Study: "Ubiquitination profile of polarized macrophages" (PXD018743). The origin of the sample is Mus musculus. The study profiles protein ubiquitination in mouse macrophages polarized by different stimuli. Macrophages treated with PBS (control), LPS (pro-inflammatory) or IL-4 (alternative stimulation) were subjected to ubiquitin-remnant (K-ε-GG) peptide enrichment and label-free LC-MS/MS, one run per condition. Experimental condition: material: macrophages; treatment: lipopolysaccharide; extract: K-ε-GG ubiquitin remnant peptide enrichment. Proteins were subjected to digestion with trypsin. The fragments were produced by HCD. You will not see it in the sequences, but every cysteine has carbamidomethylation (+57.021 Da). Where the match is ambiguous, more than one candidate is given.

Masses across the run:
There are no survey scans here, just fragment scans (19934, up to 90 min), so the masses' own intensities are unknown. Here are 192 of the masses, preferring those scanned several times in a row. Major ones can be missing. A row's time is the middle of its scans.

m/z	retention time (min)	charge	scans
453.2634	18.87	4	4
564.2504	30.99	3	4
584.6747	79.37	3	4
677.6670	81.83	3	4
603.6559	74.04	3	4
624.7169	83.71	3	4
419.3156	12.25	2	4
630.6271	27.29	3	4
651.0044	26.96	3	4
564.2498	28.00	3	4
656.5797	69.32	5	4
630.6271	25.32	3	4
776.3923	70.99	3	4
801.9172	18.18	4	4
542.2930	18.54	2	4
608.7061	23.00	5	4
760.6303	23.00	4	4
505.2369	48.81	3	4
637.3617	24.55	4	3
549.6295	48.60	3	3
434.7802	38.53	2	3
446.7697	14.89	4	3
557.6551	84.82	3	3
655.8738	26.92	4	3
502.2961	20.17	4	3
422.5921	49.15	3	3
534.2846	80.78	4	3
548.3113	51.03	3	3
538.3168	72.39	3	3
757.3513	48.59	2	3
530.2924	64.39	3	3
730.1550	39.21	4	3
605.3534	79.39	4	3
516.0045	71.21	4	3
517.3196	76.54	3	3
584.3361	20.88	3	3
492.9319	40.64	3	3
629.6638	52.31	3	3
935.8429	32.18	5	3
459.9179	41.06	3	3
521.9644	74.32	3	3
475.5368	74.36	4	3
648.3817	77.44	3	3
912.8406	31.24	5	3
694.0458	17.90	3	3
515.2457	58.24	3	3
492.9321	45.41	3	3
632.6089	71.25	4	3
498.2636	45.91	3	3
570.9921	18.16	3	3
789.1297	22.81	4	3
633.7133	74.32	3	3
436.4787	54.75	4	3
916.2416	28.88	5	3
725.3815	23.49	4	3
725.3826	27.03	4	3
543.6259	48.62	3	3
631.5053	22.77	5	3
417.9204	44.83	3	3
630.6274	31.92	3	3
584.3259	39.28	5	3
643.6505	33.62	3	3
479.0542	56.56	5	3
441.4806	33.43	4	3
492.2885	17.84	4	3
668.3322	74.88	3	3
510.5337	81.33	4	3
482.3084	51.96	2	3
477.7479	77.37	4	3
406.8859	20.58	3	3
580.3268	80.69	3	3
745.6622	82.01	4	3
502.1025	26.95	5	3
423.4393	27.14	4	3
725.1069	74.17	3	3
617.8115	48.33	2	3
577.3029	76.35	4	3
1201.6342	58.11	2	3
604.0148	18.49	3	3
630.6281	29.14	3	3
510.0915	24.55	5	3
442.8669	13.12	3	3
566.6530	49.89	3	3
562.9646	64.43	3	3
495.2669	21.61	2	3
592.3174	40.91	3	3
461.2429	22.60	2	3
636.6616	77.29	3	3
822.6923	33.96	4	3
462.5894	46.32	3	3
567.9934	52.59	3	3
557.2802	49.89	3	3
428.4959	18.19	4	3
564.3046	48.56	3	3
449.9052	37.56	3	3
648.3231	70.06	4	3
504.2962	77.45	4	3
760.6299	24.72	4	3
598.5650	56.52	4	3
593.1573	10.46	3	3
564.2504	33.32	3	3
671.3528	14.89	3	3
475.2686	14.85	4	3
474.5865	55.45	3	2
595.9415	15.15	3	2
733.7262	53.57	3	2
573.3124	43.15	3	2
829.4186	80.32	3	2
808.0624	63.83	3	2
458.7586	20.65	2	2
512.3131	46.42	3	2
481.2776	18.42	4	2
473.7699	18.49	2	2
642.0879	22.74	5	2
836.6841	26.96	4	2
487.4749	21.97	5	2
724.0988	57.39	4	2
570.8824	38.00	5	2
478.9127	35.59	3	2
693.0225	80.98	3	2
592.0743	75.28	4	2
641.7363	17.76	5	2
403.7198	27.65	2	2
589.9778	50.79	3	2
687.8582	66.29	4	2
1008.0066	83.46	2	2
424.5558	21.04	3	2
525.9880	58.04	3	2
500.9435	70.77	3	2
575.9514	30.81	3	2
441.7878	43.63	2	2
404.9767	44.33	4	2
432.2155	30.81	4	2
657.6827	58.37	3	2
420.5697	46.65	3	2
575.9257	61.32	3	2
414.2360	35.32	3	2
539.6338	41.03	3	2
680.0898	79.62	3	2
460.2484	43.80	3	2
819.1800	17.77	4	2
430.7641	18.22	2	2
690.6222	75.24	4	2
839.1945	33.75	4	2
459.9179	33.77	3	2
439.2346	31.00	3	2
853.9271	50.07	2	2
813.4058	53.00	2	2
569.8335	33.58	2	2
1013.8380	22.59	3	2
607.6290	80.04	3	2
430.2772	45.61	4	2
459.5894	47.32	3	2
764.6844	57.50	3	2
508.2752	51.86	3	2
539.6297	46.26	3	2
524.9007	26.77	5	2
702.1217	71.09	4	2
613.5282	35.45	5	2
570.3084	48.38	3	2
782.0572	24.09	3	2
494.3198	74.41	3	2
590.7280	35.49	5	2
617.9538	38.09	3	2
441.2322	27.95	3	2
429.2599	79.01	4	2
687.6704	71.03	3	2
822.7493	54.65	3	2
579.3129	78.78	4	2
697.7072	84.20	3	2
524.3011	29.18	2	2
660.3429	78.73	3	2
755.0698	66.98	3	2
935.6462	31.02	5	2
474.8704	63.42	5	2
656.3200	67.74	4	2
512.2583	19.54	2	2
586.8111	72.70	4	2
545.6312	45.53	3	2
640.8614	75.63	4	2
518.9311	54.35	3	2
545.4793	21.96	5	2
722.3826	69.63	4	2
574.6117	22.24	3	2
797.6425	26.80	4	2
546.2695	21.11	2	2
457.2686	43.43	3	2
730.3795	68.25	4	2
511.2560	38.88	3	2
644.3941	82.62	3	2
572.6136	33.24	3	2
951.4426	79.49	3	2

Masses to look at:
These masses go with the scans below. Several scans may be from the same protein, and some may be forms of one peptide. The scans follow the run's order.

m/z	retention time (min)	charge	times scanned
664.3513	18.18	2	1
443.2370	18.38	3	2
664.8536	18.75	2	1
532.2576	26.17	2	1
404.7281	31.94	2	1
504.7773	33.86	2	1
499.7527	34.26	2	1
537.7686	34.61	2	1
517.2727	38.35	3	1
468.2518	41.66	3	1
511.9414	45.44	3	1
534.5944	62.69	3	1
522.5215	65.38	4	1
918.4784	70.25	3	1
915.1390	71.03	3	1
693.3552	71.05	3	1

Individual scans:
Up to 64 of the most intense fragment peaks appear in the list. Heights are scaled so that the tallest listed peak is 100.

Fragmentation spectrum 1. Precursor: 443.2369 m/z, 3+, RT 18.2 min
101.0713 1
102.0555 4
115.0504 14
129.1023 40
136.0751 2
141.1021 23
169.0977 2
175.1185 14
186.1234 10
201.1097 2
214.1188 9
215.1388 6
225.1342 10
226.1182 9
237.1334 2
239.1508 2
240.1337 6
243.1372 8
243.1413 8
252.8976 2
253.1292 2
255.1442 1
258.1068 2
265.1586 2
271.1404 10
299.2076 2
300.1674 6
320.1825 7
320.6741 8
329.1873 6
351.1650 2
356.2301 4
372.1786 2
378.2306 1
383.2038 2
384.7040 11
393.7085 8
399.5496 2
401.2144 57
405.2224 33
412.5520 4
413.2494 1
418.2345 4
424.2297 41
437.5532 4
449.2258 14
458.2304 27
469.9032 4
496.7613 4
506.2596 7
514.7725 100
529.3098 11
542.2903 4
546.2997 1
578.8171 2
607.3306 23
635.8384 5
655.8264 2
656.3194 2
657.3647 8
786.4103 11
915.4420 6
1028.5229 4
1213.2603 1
Peak identities:
175.1185: y1 +R
401.2144: y3 +PE
201.1097: y3²⁺
529.3098: y4 +K
265.1586: y4²⁺
657.3647: y5 +Q
329.1873: y5²⁺
786.4103: y6 +E
393.7085: y6²⁺
915.4420: y7 +E
458.2304: y7²⁺
1028.5229: y8 +L
514.7725: y8²⁺
635.8384: y9²⁺ +K[+114.0429]
424.2297: y9³⁺
300.1674: b2 +GK[+114.0429]
413.2494: b3 +L
542.2903: b4 +E
383.2038: y3-H2O
320.1825: y5-H2O²⁺
320.6741: y5-NH3²⁺
384.7040: y6-H2O²⁺
449.2258: y7-H2O²⁺
506.2596: y8-NH3²⁺
258.1068: EQ internal
356.2301: K[+114.0429]L internal
372.1786: LEE internal
101.0713: Q immonium
102.0555: E immonium
Candidates: {"GK[+114.0429]LEEQKPER": 0.99}

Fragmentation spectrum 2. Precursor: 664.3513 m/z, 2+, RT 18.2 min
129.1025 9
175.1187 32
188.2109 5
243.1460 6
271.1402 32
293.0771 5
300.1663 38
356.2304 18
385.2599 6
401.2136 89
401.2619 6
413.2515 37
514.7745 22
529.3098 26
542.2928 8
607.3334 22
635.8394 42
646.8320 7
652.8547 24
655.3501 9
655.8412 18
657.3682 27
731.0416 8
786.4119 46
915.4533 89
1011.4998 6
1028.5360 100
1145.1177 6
The same neutral mass as scan 1, in a different charge state and at about the same time. Recurring here: that scan's y3, y4, y5, y6, y7, y8, y8²⁺ and y9²⁺.
Peak identities:
175.1187: y1 +R
401.2136: y3 +PE
529.3098: y4 +K
657.3682: y5 +Q
786.4119: y6 +E
915.4533: y7 +E
1028.5360: y8 +L
514.7745: y8²⁺
635.8394: y9²⁺ +K[+114.0429]
300.1663: b2 +GK[+114.0429]
413.2515: b3 +L
542.2928: b4 +E
385.2599: a3
655.3501: prec-H2O²⁺
655.8412: prec-NH3²⁺
356.2304: K[+114.0429]L internal
Candidates: {"GK[+114.0429]LEEQKPER": 0.99}

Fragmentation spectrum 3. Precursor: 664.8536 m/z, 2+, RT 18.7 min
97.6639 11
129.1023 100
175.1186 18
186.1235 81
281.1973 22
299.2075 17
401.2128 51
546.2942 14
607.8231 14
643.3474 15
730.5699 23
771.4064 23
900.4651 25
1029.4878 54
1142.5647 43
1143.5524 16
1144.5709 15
Peak identities:
175.1186: y1 +R
401.2128: y3 +PE
643.3474: y4 +K[+114.0429]
771.4064: y5 +Q
900.4651: y6 +E
1029.4878: y7 +E
1142.5647: y8 +L
186.1235: b2 +GK
299.2075: b3 +L
281.1973: b3-H2O
Candidates: {"GKLEEQK[+114.0429]PER at M+1": 0.99}

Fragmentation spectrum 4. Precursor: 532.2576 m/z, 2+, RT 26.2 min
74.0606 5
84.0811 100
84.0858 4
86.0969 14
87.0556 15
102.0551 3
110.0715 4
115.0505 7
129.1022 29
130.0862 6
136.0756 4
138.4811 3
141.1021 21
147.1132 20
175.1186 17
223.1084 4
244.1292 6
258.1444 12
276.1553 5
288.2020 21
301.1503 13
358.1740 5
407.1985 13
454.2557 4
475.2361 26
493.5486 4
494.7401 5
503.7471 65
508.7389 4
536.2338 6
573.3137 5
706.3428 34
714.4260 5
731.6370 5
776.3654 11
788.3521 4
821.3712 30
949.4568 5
Peak identities:
147.1132: y1 +K
276.1553: y2 +E
407.1985: y3 +M
536.2338: y4 +E
706.3428: y6 +GL
821.3712: y7 +D
358.1740: b2 +K[+114.0429]D
788.3521: b6
129.1022: y1-H2O
130.0862: y1-NH3
258.1444: y2-H2O
84.0811: K-NH3 immonium
86.0969: L/I immonium
102.0551: E immonium
Candidates: {"K[+114.0429]DGLEMEK": 0.99}

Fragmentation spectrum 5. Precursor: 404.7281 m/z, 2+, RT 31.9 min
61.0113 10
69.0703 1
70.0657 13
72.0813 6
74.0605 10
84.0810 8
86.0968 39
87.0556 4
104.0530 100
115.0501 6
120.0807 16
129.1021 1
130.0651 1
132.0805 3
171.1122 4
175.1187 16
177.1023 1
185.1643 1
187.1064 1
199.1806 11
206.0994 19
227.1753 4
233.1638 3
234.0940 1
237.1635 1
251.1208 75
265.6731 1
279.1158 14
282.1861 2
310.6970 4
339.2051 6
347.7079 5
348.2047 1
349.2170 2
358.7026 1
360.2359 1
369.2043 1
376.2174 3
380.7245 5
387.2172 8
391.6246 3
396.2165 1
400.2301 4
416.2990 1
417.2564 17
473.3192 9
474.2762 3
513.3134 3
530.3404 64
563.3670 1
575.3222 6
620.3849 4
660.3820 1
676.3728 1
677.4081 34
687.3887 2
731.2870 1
Peak identities:
175.1187: y1 +R
416.2990: y3 +KL
473.3192: y4 +G
237.1635: y4²⁺
530.3404: y5 +G
265.6731: y5²⁺
677.4081: y6 +F
339.2051: y6²⁺
279.1158: b2 +MF
513.3134: y5-NH3
660.3820: y6-NH3
251.1208: a2
396.2165: prec-NH3²⁺
87.0556: GG-CO internal
115.0501: GG internal
84.0810: K-NH3 immonium
86.0968: L/I immonium
104.0530: M immonium
120.0807: F immonium
Candidates: {"MFGGKLR": 0.98}

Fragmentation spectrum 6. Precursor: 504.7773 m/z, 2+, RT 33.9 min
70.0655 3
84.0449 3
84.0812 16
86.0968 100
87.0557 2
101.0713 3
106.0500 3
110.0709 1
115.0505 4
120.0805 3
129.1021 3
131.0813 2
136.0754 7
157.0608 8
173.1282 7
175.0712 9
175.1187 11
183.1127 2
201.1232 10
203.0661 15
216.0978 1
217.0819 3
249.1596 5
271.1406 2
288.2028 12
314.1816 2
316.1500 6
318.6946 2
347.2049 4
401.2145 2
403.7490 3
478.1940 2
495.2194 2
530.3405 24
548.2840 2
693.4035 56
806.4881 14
Peak identities:
175.1187: y1 +R
288.2028: y2 +I
530.3405: y3 +K[+114.0429]
693.4035: y4 +Y
347.2049: y4²⁺
806.4881: y5 +I
403.7490: y5²⁺
203.0661: b2 +SD
316.1500: b3 +I
175.0712: a2
86.0968: L/I immonium
136.0754: Y immonium
Candidates: {"SDIYK[+114.0429]IR": 0.99}

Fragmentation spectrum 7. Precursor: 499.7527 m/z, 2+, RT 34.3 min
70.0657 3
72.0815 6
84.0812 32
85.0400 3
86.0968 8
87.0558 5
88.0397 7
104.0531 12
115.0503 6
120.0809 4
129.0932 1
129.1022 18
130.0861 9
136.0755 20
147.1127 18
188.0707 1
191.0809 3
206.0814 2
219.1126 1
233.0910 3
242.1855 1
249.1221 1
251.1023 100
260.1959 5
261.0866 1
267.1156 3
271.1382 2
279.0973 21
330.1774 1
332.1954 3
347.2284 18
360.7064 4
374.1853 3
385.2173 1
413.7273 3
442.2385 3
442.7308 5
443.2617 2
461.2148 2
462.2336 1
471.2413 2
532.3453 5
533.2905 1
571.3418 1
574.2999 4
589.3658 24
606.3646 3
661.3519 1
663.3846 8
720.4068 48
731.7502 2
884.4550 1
Peak identities:
147.1127: y1 +K
260.1959: y2 +L
347.2284: y3 +S
589.3658: y4 +K[+114.0429]
720.4068: y5 +M
360.7064: y5²⁺
442.2385: y6²⁺ +Y
279.0973: b2 +DY
129.1022: y1-H2O
130.0861: y1-NH3
242.1855: y2-H2O
261.0866: b2-H2O
88.0397: a1
251.1023: a2
330.1774: K[+114.0429]S internal
374.1853: MK[+114.0429] internal
443.2617: K[+114.0429]SL internal
461.2148: MK[+114.0429]S internal
574.2999: MK[+114.0429]SL internal
84.0812: K-NH3 immonium
86.0968: L/I immonium
104.0531: M immonium
136.0755: Y immonium
Candidates: {"DYMK[+114.0429]SLK": 0.99}

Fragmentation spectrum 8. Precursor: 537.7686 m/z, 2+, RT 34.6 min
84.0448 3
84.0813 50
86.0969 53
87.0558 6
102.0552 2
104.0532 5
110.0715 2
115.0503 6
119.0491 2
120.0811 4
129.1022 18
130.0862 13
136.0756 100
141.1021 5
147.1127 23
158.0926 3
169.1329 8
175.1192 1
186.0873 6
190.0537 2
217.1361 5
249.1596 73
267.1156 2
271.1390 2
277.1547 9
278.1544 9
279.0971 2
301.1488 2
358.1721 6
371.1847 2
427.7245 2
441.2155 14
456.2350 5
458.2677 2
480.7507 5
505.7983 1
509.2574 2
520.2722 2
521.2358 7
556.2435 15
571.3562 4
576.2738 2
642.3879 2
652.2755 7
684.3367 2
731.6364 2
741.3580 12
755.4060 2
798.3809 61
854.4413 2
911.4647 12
Peak identities:
147.1127: y1 +K
278.1544: y2 +M
441.2155: y3 +Y
556.2435: y4 +D
798.3809: y5 +K[+114.0429]
911.4647: y6 +I
456.2350: y6²⁺
277.1547: b2 +YI
129.1022: y1-H2O
130.0862: y1-NH3
249.1596: a2
279.0971: DY internal
358.1721: K[+114.0429]D internal
521.2358: K[+114.0429]DY internal
652.2755: K[+114.0429]DYM internal
84.0813: K-NH3 immonium
86.0969: L/I immonium
104.0532: M immonium
136.0756: Y immonium
Candidates: {"YIK[+114.0429]DYMK": 0.99}

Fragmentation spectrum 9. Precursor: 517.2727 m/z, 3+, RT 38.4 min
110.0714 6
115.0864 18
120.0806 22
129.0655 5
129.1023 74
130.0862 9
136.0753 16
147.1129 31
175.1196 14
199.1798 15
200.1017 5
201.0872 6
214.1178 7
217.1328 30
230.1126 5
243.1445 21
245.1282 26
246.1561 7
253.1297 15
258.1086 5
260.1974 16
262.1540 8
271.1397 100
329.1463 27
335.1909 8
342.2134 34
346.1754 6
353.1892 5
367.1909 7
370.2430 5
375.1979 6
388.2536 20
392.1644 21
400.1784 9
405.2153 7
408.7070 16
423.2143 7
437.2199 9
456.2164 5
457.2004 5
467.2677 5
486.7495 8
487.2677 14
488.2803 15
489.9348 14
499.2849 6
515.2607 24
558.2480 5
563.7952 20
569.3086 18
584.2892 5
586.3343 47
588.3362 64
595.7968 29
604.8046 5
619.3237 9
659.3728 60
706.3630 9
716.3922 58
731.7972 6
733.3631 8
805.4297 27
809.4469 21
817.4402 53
Peak identities:
147.1129: y1 +K
260.1974: y2 +I
388.2536: y3 +Q
588.3362: y5 +AE
659.3728: y6 +A
716.3922: y7 +G
817.4402: y8 +T
604.8046: y11²⁺ +PFM[+15.9949]
342.2134: b2 +VK[+114.0429]
586.3343: b4 +PF
733.3631: b5 +M[+15.9949]
367.1909: b5²⁺
129.1023: y1-H2O
130.0862: y1-NH3
370.2430: y3-H2O
499.2849: y4-H2O
595.7968: y11-H2O²⁺
569.3086: b4-NH3
408.7070: b6-H2O²⁺
437.2199: b7-H2O²⁺
129.0655: GA internal
200.1017: GAA internal
201.0872: AE internal
217.1328: PF-CO internal
230.1126: TGA internal
245.1282: PF internal
258.1086: EQ internal
329.1463: AEQ internal
392.1644: PFM[+15.9949] internal
487.2677: K[+114.0429]PF internal
120.0806: F immonium
Candidates: {"VK[+114.0429]PFM[+15.9949]TGAAEQIK": 0.99}

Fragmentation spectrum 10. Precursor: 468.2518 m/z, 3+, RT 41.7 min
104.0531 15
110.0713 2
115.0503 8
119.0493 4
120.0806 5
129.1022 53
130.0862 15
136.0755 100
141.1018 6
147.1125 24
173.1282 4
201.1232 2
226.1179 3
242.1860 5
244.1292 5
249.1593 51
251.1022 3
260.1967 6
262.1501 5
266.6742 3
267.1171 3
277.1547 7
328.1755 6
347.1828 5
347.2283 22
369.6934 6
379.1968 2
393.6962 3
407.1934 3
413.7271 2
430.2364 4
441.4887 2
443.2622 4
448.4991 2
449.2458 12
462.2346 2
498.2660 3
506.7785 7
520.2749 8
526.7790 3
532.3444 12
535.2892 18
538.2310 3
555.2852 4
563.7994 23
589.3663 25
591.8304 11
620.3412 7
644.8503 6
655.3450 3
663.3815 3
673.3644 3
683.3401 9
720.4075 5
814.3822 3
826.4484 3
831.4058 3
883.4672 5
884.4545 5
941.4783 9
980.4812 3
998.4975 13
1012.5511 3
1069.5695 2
Compared with scan 8, this peptide measures about 328.21 Da heavier. The peaks in common include that scan's b2 and y1. Shifted by that mass, divided by the ion's charge: that scan's y6²⁺ to 620.3412 (y9²⁺ here).
Peak identities:
147.1125: y1 +K
260.1967: y2 +L
347.2283: y3 +S
589.3663: y4 +K[+114.0429]
720.4075: y5 +M
883.4672: y6 +Y
998.4975: y7 +D
563.7994: y8²⁺ +K
620.3412: y9²⁺ +I
277.1547: b2 +YI
520.2749: b4 +KD
683.3401: b5 +Y
814.3822: b6 +M
129.1022: y1-H2O
130.0862: y1-NH3
242.1860: y2-H2O
980.4812: y7-H2O
555.2852: y8-NH3²⁺
249.1593: a2
655.3450: a5
173.1282: SL-CO internal
201.1232: SL internal
244.1292: KD internal
407.1934: KDY internal
443.2622: K[+114.0429]SL internal
538.2310: KDYM internal
104.0531: M immonium
136.0755: Y immonium
Candidates: {"YIKDYMK[+114.0429]SLK": 0.99}

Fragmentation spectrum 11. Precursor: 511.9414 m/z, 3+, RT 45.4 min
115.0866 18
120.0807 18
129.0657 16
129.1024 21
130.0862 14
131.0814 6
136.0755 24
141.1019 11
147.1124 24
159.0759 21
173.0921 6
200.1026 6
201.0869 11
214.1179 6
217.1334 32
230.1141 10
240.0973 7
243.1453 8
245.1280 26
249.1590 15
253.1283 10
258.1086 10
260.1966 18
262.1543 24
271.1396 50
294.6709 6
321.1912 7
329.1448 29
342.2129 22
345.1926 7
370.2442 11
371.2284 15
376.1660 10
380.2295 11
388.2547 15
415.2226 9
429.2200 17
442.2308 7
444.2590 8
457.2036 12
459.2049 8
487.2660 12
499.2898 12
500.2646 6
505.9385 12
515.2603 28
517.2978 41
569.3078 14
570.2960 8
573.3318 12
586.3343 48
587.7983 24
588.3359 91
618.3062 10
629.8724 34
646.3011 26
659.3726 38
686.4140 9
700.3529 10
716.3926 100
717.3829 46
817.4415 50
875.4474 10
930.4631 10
Against scan 9, the neutral mass is about 15.99 Da lighter. Shared peaks include that scan's b4, y1, y2, y3, y5, y6, y7 and y8.
Peak identities:
147.1124: y1 +K
260.1966: y2 +I
388.2547: y3 +Q
517.2978: y4 +E
588.3359: y5 +A
294.6709: y5²⁺
659.3726: y6 +A
716.3926: y7 +G
817.4415: y8 +T
342.2129: b2 +VK[+114.0429]
586.3343: b4 +PF
875.4474: b7 +MTG
129.1024: y1-H2O
130.0862: y1-NH3
370.2442: y3-H2O
371.2284: y3-NH3
499.2898: y4-H2O
930.4631: y9-H2O
587.7983: y11-H2O²⁺
569.3078: b4-NH3
700.3529: b5-NH3
429.2200: b7-H2O²⁺
505.9385: prec-H2O³⁺
129.0657: GA internal
131.0814: TG-CO internal
159.0759: TG internal
173.0921: AE-CO internal
200.1026: GAA internal
201.0869: AE internal
217.1334: PF-CO internal
230.1141: TGA internal
240.0973: EQ-H2O internal
245.1280: PF internal
258.1086: EQ internal
329.1448: AEQ internal
376.1660: PFM internal
442.2308: AEQI internal
487.2660: K[+114.0429]PF internal
618.3062: K[+114.0429]PFM internal
120.0807: F immonium
Candidates: {"VK[+114.0429]PFMTGAAEQIK": 0.99}

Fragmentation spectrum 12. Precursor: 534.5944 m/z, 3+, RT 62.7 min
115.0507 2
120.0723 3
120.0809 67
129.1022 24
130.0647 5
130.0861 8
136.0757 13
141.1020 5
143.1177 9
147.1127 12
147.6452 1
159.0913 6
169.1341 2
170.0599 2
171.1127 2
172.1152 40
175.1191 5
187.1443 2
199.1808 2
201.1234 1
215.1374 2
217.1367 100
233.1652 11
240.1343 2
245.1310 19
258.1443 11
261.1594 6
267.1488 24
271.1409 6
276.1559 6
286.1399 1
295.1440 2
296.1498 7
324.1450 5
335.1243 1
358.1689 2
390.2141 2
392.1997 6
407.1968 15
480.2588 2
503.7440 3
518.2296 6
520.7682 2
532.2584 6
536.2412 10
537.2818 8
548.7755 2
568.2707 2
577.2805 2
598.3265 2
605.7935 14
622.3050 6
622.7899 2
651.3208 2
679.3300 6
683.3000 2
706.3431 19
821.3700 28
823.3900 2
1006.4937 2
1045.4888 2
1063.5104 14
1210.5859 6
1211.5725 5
Relative to scan 4, this peptide measures about 538.26 Da heavier. Recurring here: that scan's y1, y2, y3, y4, y6 and y7.
Peak identities:
147.1127: y1 +K
276.1559: y2 +E
407.1968: y3 +M
536.2412: y4 +E
706.3431: y6 +GL
821.3700: y7 +D
1063.5104: y8 +K[+114.0429]
532.2584: y8²⁺
1210.5859: y9 +F
605.7935: y9²⁺
679.3300: y10²⁺ +F
245.1310: b2 +MI
392.1997: b3 +F
129.1022: y1-H2O
130.0861: y1-NH3
258.1443: y2-H2O
518.2296: y4-H2O
1045.4888: y8-H2O
217.1367: a2
143.1177: GL-CO internal
171.1127: GL internal
233.1652: IF-CO internal
261.1594: IF internal
267.1488: FF-CO internal
286.1399: DGL internal
295.1440: FF internal
390.2141: FK[+114.0429] internal
537.2818: FFK[+114.0429] internal
120.0809: F immonium
Candidates: {"MIFFK[+114.0429]DGLEMEK": 0.99}

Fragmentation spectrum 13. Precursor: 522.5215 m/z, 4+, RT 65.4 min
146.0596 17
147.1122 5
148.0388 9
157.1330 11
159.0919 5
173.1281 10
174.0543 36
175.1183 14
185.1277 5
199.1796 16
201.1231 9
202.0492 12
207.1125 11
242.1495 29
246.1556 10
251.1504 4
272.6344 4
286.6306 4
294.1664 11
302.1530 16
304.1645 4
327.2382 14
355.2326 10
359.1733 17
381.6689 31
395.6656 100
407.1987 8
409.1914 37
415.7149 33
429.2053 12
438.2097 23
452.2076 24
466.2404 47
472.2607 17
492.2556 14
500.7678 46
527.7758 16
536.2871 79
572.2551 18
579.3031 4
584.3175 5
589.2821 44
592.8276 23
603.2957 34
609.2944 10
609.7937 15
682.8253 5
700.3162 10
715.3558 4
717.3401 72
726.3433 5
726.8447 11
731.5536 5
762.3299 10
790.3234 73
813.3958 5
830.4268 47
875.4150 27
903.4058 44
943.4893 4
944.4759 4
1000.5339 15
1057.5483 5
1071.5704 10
Peak identities:
175.1183: y1 +R
246.1556: y2 +A
466.2404: y4 +GY
603.2957: y5 +H
302.1530: y5²⁺
717.3401: y6 +N
359.1733: y6²⁺
830.4268: y7 +I
415.7149: y7²⁺
472.2607: y8²⁺ +I
1000.5339: y9 +G
500.7678: y9²⁺
1071.5704: y10 +A
536.2871: y10²⁺
592.8276: y11²⁺ +L
294.1664: b2 +RH
409.1914: b3 +D
572.2551: b4 +Y
286.6306: b4²⁺
790.3234: b5 +W[+31.9898]
395.6656: b5²⁺
903.4058: b6 +L
452.2076: b6²⁺
700.3162: y6-NH3
813.3958: y7-NH3
407.1987: y7-NH3²⁺
492.2556: y9-NH3²⁺
527.7758: y10-NH3²⁺
584.3175: y11-NH3²⁺
762.3299: a5
875.4150: a6
157.1330: LA-CO internal
185.1277: LA internal
242.1495: LAG internal
355.2326: LLAG internal
159.0919: W immonium
Candidates: {"RHDYW[+31.9898]LLAGIINHGYAR": 0.90}

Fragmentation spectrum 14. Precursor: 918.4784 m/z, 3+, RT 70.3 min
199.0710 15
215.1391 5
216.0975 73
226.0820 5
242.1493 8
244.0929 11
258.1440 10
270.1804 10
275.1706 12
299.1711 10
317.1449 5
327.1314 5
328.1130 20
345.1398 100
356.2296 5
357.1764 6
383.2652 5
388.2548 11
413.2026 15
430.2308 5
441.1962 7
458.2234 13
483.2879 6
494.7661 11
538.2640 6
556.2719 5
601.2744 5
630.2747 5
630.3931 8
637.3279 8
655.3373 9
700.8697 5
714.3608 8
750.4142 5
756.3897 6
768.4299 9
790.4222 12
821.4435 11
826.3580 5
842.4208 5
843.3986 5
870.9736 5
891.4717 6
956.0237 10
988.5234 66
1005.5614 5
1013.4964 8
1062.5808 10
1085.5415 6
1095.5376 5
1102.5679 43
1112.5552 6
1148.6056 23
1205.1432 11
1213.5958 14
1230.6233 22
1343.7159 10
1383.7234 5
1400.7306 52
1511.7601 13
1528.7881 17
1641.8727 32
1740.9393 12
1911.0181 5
Peak identities:
275.1706: y2 +QK
388.2548: y3 +I
630.3931: y4 +K[+114.0429]
790.4222: y5 +C
891.4717: y6 +T
988.5234: y7 +P
494.7661: y7²⁺
1102.5679: y8 +N
1230.6233: y9 +Q
1343.7159: y10 +L
1400.7306: y11 +G
700.8697: y11²⁺
1528.7881: y12 +Q
1641.8727: y13 +L
821.4435: y13²⁺
1740.9393: y14 +V
870.9736: y14²⁺
956.0237: y16²⁺ +GL
1005.5614: y17²⁺ +V
1062.5808: y19²⁺ +GG
1148.6056: y21²⁺ +GD
1205.1432: y22²⁺ +L
216.0975: b2 +TN
345.1398: b3 +E
458.2234: b4 +L
630.2747: b6 +GD
1013.4964: b11
1112.5552: b12 +V
258.1440: y2-NH3
1085.5415: y8-NH3
1213.5958: y9-NH3
1511.7601: y12-NH3
756.3897: y12-NH3²⁺
199.0710: b2-NH3
327.1314: b3-H2O
328.1130: b3-NH3
441.1962: b4-NH3
826.3580: b9-NH3
1095.5376: b12-NH3
317.1449: a3
430.2308: a4
226.0820: NE-H2O internal
242.1493: LQ internal
244.0929: NE internal
270.1804: VGL internal
299.1711: LQG internal
356.2296: K[+114.0429]I internal
357.1764: NEL internal
383.2652: GLVL internal
601.2744: PTCK[+114.0429] internal
714.3608: PTCK[+114.0429]I internal
842.4208: PTCK[+114.0429]IQ internal
Candidates: {"TNELGDGGVGLVLQGLQNPTCK[+114.0429]IQK": 0.99}

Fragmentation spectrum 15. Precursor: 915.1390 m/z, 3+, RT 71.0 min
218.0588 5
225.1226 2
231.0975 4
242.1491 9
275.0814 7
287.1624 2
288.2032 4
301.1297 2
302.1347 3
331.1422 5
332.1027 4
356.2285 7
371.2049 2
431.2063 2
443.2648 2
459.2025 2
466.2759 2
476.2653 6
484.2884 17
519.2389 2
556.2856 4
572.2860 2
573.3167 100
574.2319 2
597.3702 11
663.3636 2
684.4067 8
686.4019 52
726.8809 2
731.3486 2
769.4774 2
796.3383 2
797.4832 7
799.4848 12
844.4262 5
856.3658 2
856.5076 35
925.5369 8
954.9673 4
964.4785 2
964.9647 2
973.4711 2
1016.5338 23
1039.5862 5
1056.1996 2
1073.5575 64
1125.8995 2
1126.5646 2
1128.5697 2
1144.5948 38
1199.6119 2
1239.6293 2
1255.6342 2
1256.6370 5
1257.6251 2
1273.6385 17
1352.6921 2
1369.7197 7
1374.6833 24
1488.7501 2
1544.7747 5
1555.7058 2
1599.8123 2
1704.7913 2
Peak identities:
288.2032: y2 +LR
476.2653: y4 +GM
573.3167: y5 +P
287.1624: y5²⁺
686.4019: y6 +L
799.4848: y7 +I
856.5076: y8 +G
1016.5338: y9 +C
1073.5575: y10 +G
1144.5948: y11 +A
1273.6385: y12 +E
1374.6833: y13 +T
1544.7747: y15 +GL
242.1491: b2 +IQ
484.2884: b3 +K[+114.0429]
597.3702: b4 +L
684.4067: b5 +S
797.4832: b6 +L
925.5369: b7 +Q
1039.5862: b8 +N
1199.6119: b9 +C
1256.6370: b10 +G
1369.7197: b11 +L
1599.8123: b13 +TE
556.2856: y5-NH3
1255.6342: y12-H2O
964.9647: y18-H2O²⁺
225.1226: b2-NH3
466.2759: b3-H2O
1352.6921: b11-NH3
726.8809: b12-H2O²⁺
218.0588: CG internal
231.0975: TE internal
275.0814: NC internal
302.1347: TEA internal
331.1422: CGL internal
332.1027: NCG internal
356.2285: K[+114.0429]L internal
371.2049: QK[+114.0429] internal
Candidates: {"IQK[+114.0429]LSLQNCGLTEAGCGILPGMLR": 0.99}

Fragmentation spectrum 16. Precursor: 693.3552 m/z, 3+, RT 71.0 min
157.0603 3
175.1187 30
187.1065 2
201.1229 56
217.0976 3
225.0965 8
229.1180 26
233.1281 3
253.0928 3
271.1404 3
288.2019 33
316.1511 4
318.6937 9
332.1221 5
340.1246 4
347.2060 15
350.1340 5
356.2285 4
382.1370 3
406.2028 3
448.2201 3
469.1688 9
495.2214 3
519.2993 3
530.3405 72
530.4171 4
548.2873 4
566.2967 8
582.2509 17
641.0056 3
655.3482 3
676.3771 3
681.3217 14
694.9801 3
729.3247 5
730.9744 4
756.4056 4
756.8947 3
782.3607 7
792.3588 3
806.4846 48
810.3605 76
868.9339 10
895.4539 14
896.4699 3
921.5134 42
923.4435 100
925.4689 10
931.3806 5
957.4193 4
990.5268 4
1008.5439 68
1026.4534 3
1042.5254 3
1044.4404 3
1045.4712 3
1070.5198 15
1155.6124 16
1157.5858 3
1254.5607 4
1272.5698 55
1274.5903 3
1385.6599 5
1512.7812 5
Relative to scan 6, this peptide measures about 1069.50 Da heavier. The peaks in common include scan 6's y1, y2, y3, y4²⁺ and y5. Shifted by that mass: that scan's b2 to 1272.5698 (b11 here), b3 to 1385.6599 (b12 here).
Peak identities:
175.1187: y1 +R
288.2019: y2 +I
530.3405: y3 +K[+114.0429]
347.2060: y4²⁺ +Y
806.4846: y5 +I
921.5134: y6 +D
1008.5439: y7 +S
1155.6124: y8 +F
1512.7812: y11 +DEL
756.8947: y11²⁺
868.9339: y13²⁺ +SH
925.4689: y14²⁺ +I
229.1180: b2 +DL
566.2967: b5 +ISH
681.3217: b6 +D
810.3605: b7 +E
923.4435: b8 +L
1070.5198: b9 +F
1272.5698: b11 +SD
1385.6599: b12 +I
676.3771: y4-NH3
990.5268: y7-H2O
548.2873: b5-H2O
792.3588: b7-H2O
1254.5607: b11-H2O
201.1229: a2
895.4539: a8
1042.5254: a9
225.0965: SH internal
253.0928: HD internal
316.1511: SDI internal
332.1221: FSD-H2O internal
340.1246: SHD internal
350.1340: FSD internal
356.2285: K[+114.0429]I internal
382.1370: HDE internal
469.1688: SHDE internal
495.2214: HDEL internal
Candidates: {"DLISHDELFSDIYK[+114.0429]IR": 0.99}

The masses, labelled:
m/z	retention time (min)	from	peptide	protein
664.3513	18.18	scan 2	GK[+114.0429]LEEQKPER	Tpt1
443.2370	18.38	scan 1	GK[+114.0429]LEEQKPER	Tpt1
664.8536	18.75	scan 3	GKLEEQK[+114.0429]PER at M+1	Tpt1
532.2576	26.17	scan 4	K[+114.0429]DGLEMEK	Tpt1
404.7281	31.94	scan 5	MFGGKLR	Usp38
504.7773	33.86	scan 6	SDIYK[+114.0429]IR	Tpt1
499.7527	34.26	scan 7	DYMK[+114.0429]SLK	Tpt1
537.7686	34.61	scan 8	YIK[+114.0429]DYMK	Tpt1
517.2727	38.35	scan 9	VK[+114.0429]PFM[+15.9949]TGAAEQIK	Tpt1
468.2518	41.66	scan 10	YIKDYMK[+114.0429]SLK	Tpt1
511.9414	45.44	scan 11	VK[+114.0429]PFMTGAAEQIK	Tpt1
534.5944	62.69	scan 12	MIFFK[+114.0429]DGLEMEK	Tpt1
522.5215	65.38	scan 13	RHDYW[+31.9898]LLAGIINHGYAR	Chd4
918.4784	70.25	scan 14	TNELGDGGVGLVLQGLQNPTCK[+114.0429]IQK	Rnh1
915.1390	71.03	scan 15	IQK[+114.0429]LSLQNCGLTEAGCGILPGMLR	Rnh1
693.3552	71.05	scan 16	DLISHDELFSDIYK[+114.0429]IR	Tpt1

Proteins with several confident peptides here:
- Scans 1, 2, 3, 4, 6, 7, 8, 9, 10, 11, 12 and 16: 9 peptides of Translationally-controlled tumor protein (Tpt1, P63028). These scans cover residues 6-21, 91-123 and 160-171 of its 172 residues.
- Scans 14 and 15: 2 peptides of Ribonuclease inhibitor (Rnh1, Q91VI7). These scans cover residues 60-105 of its 456 residues.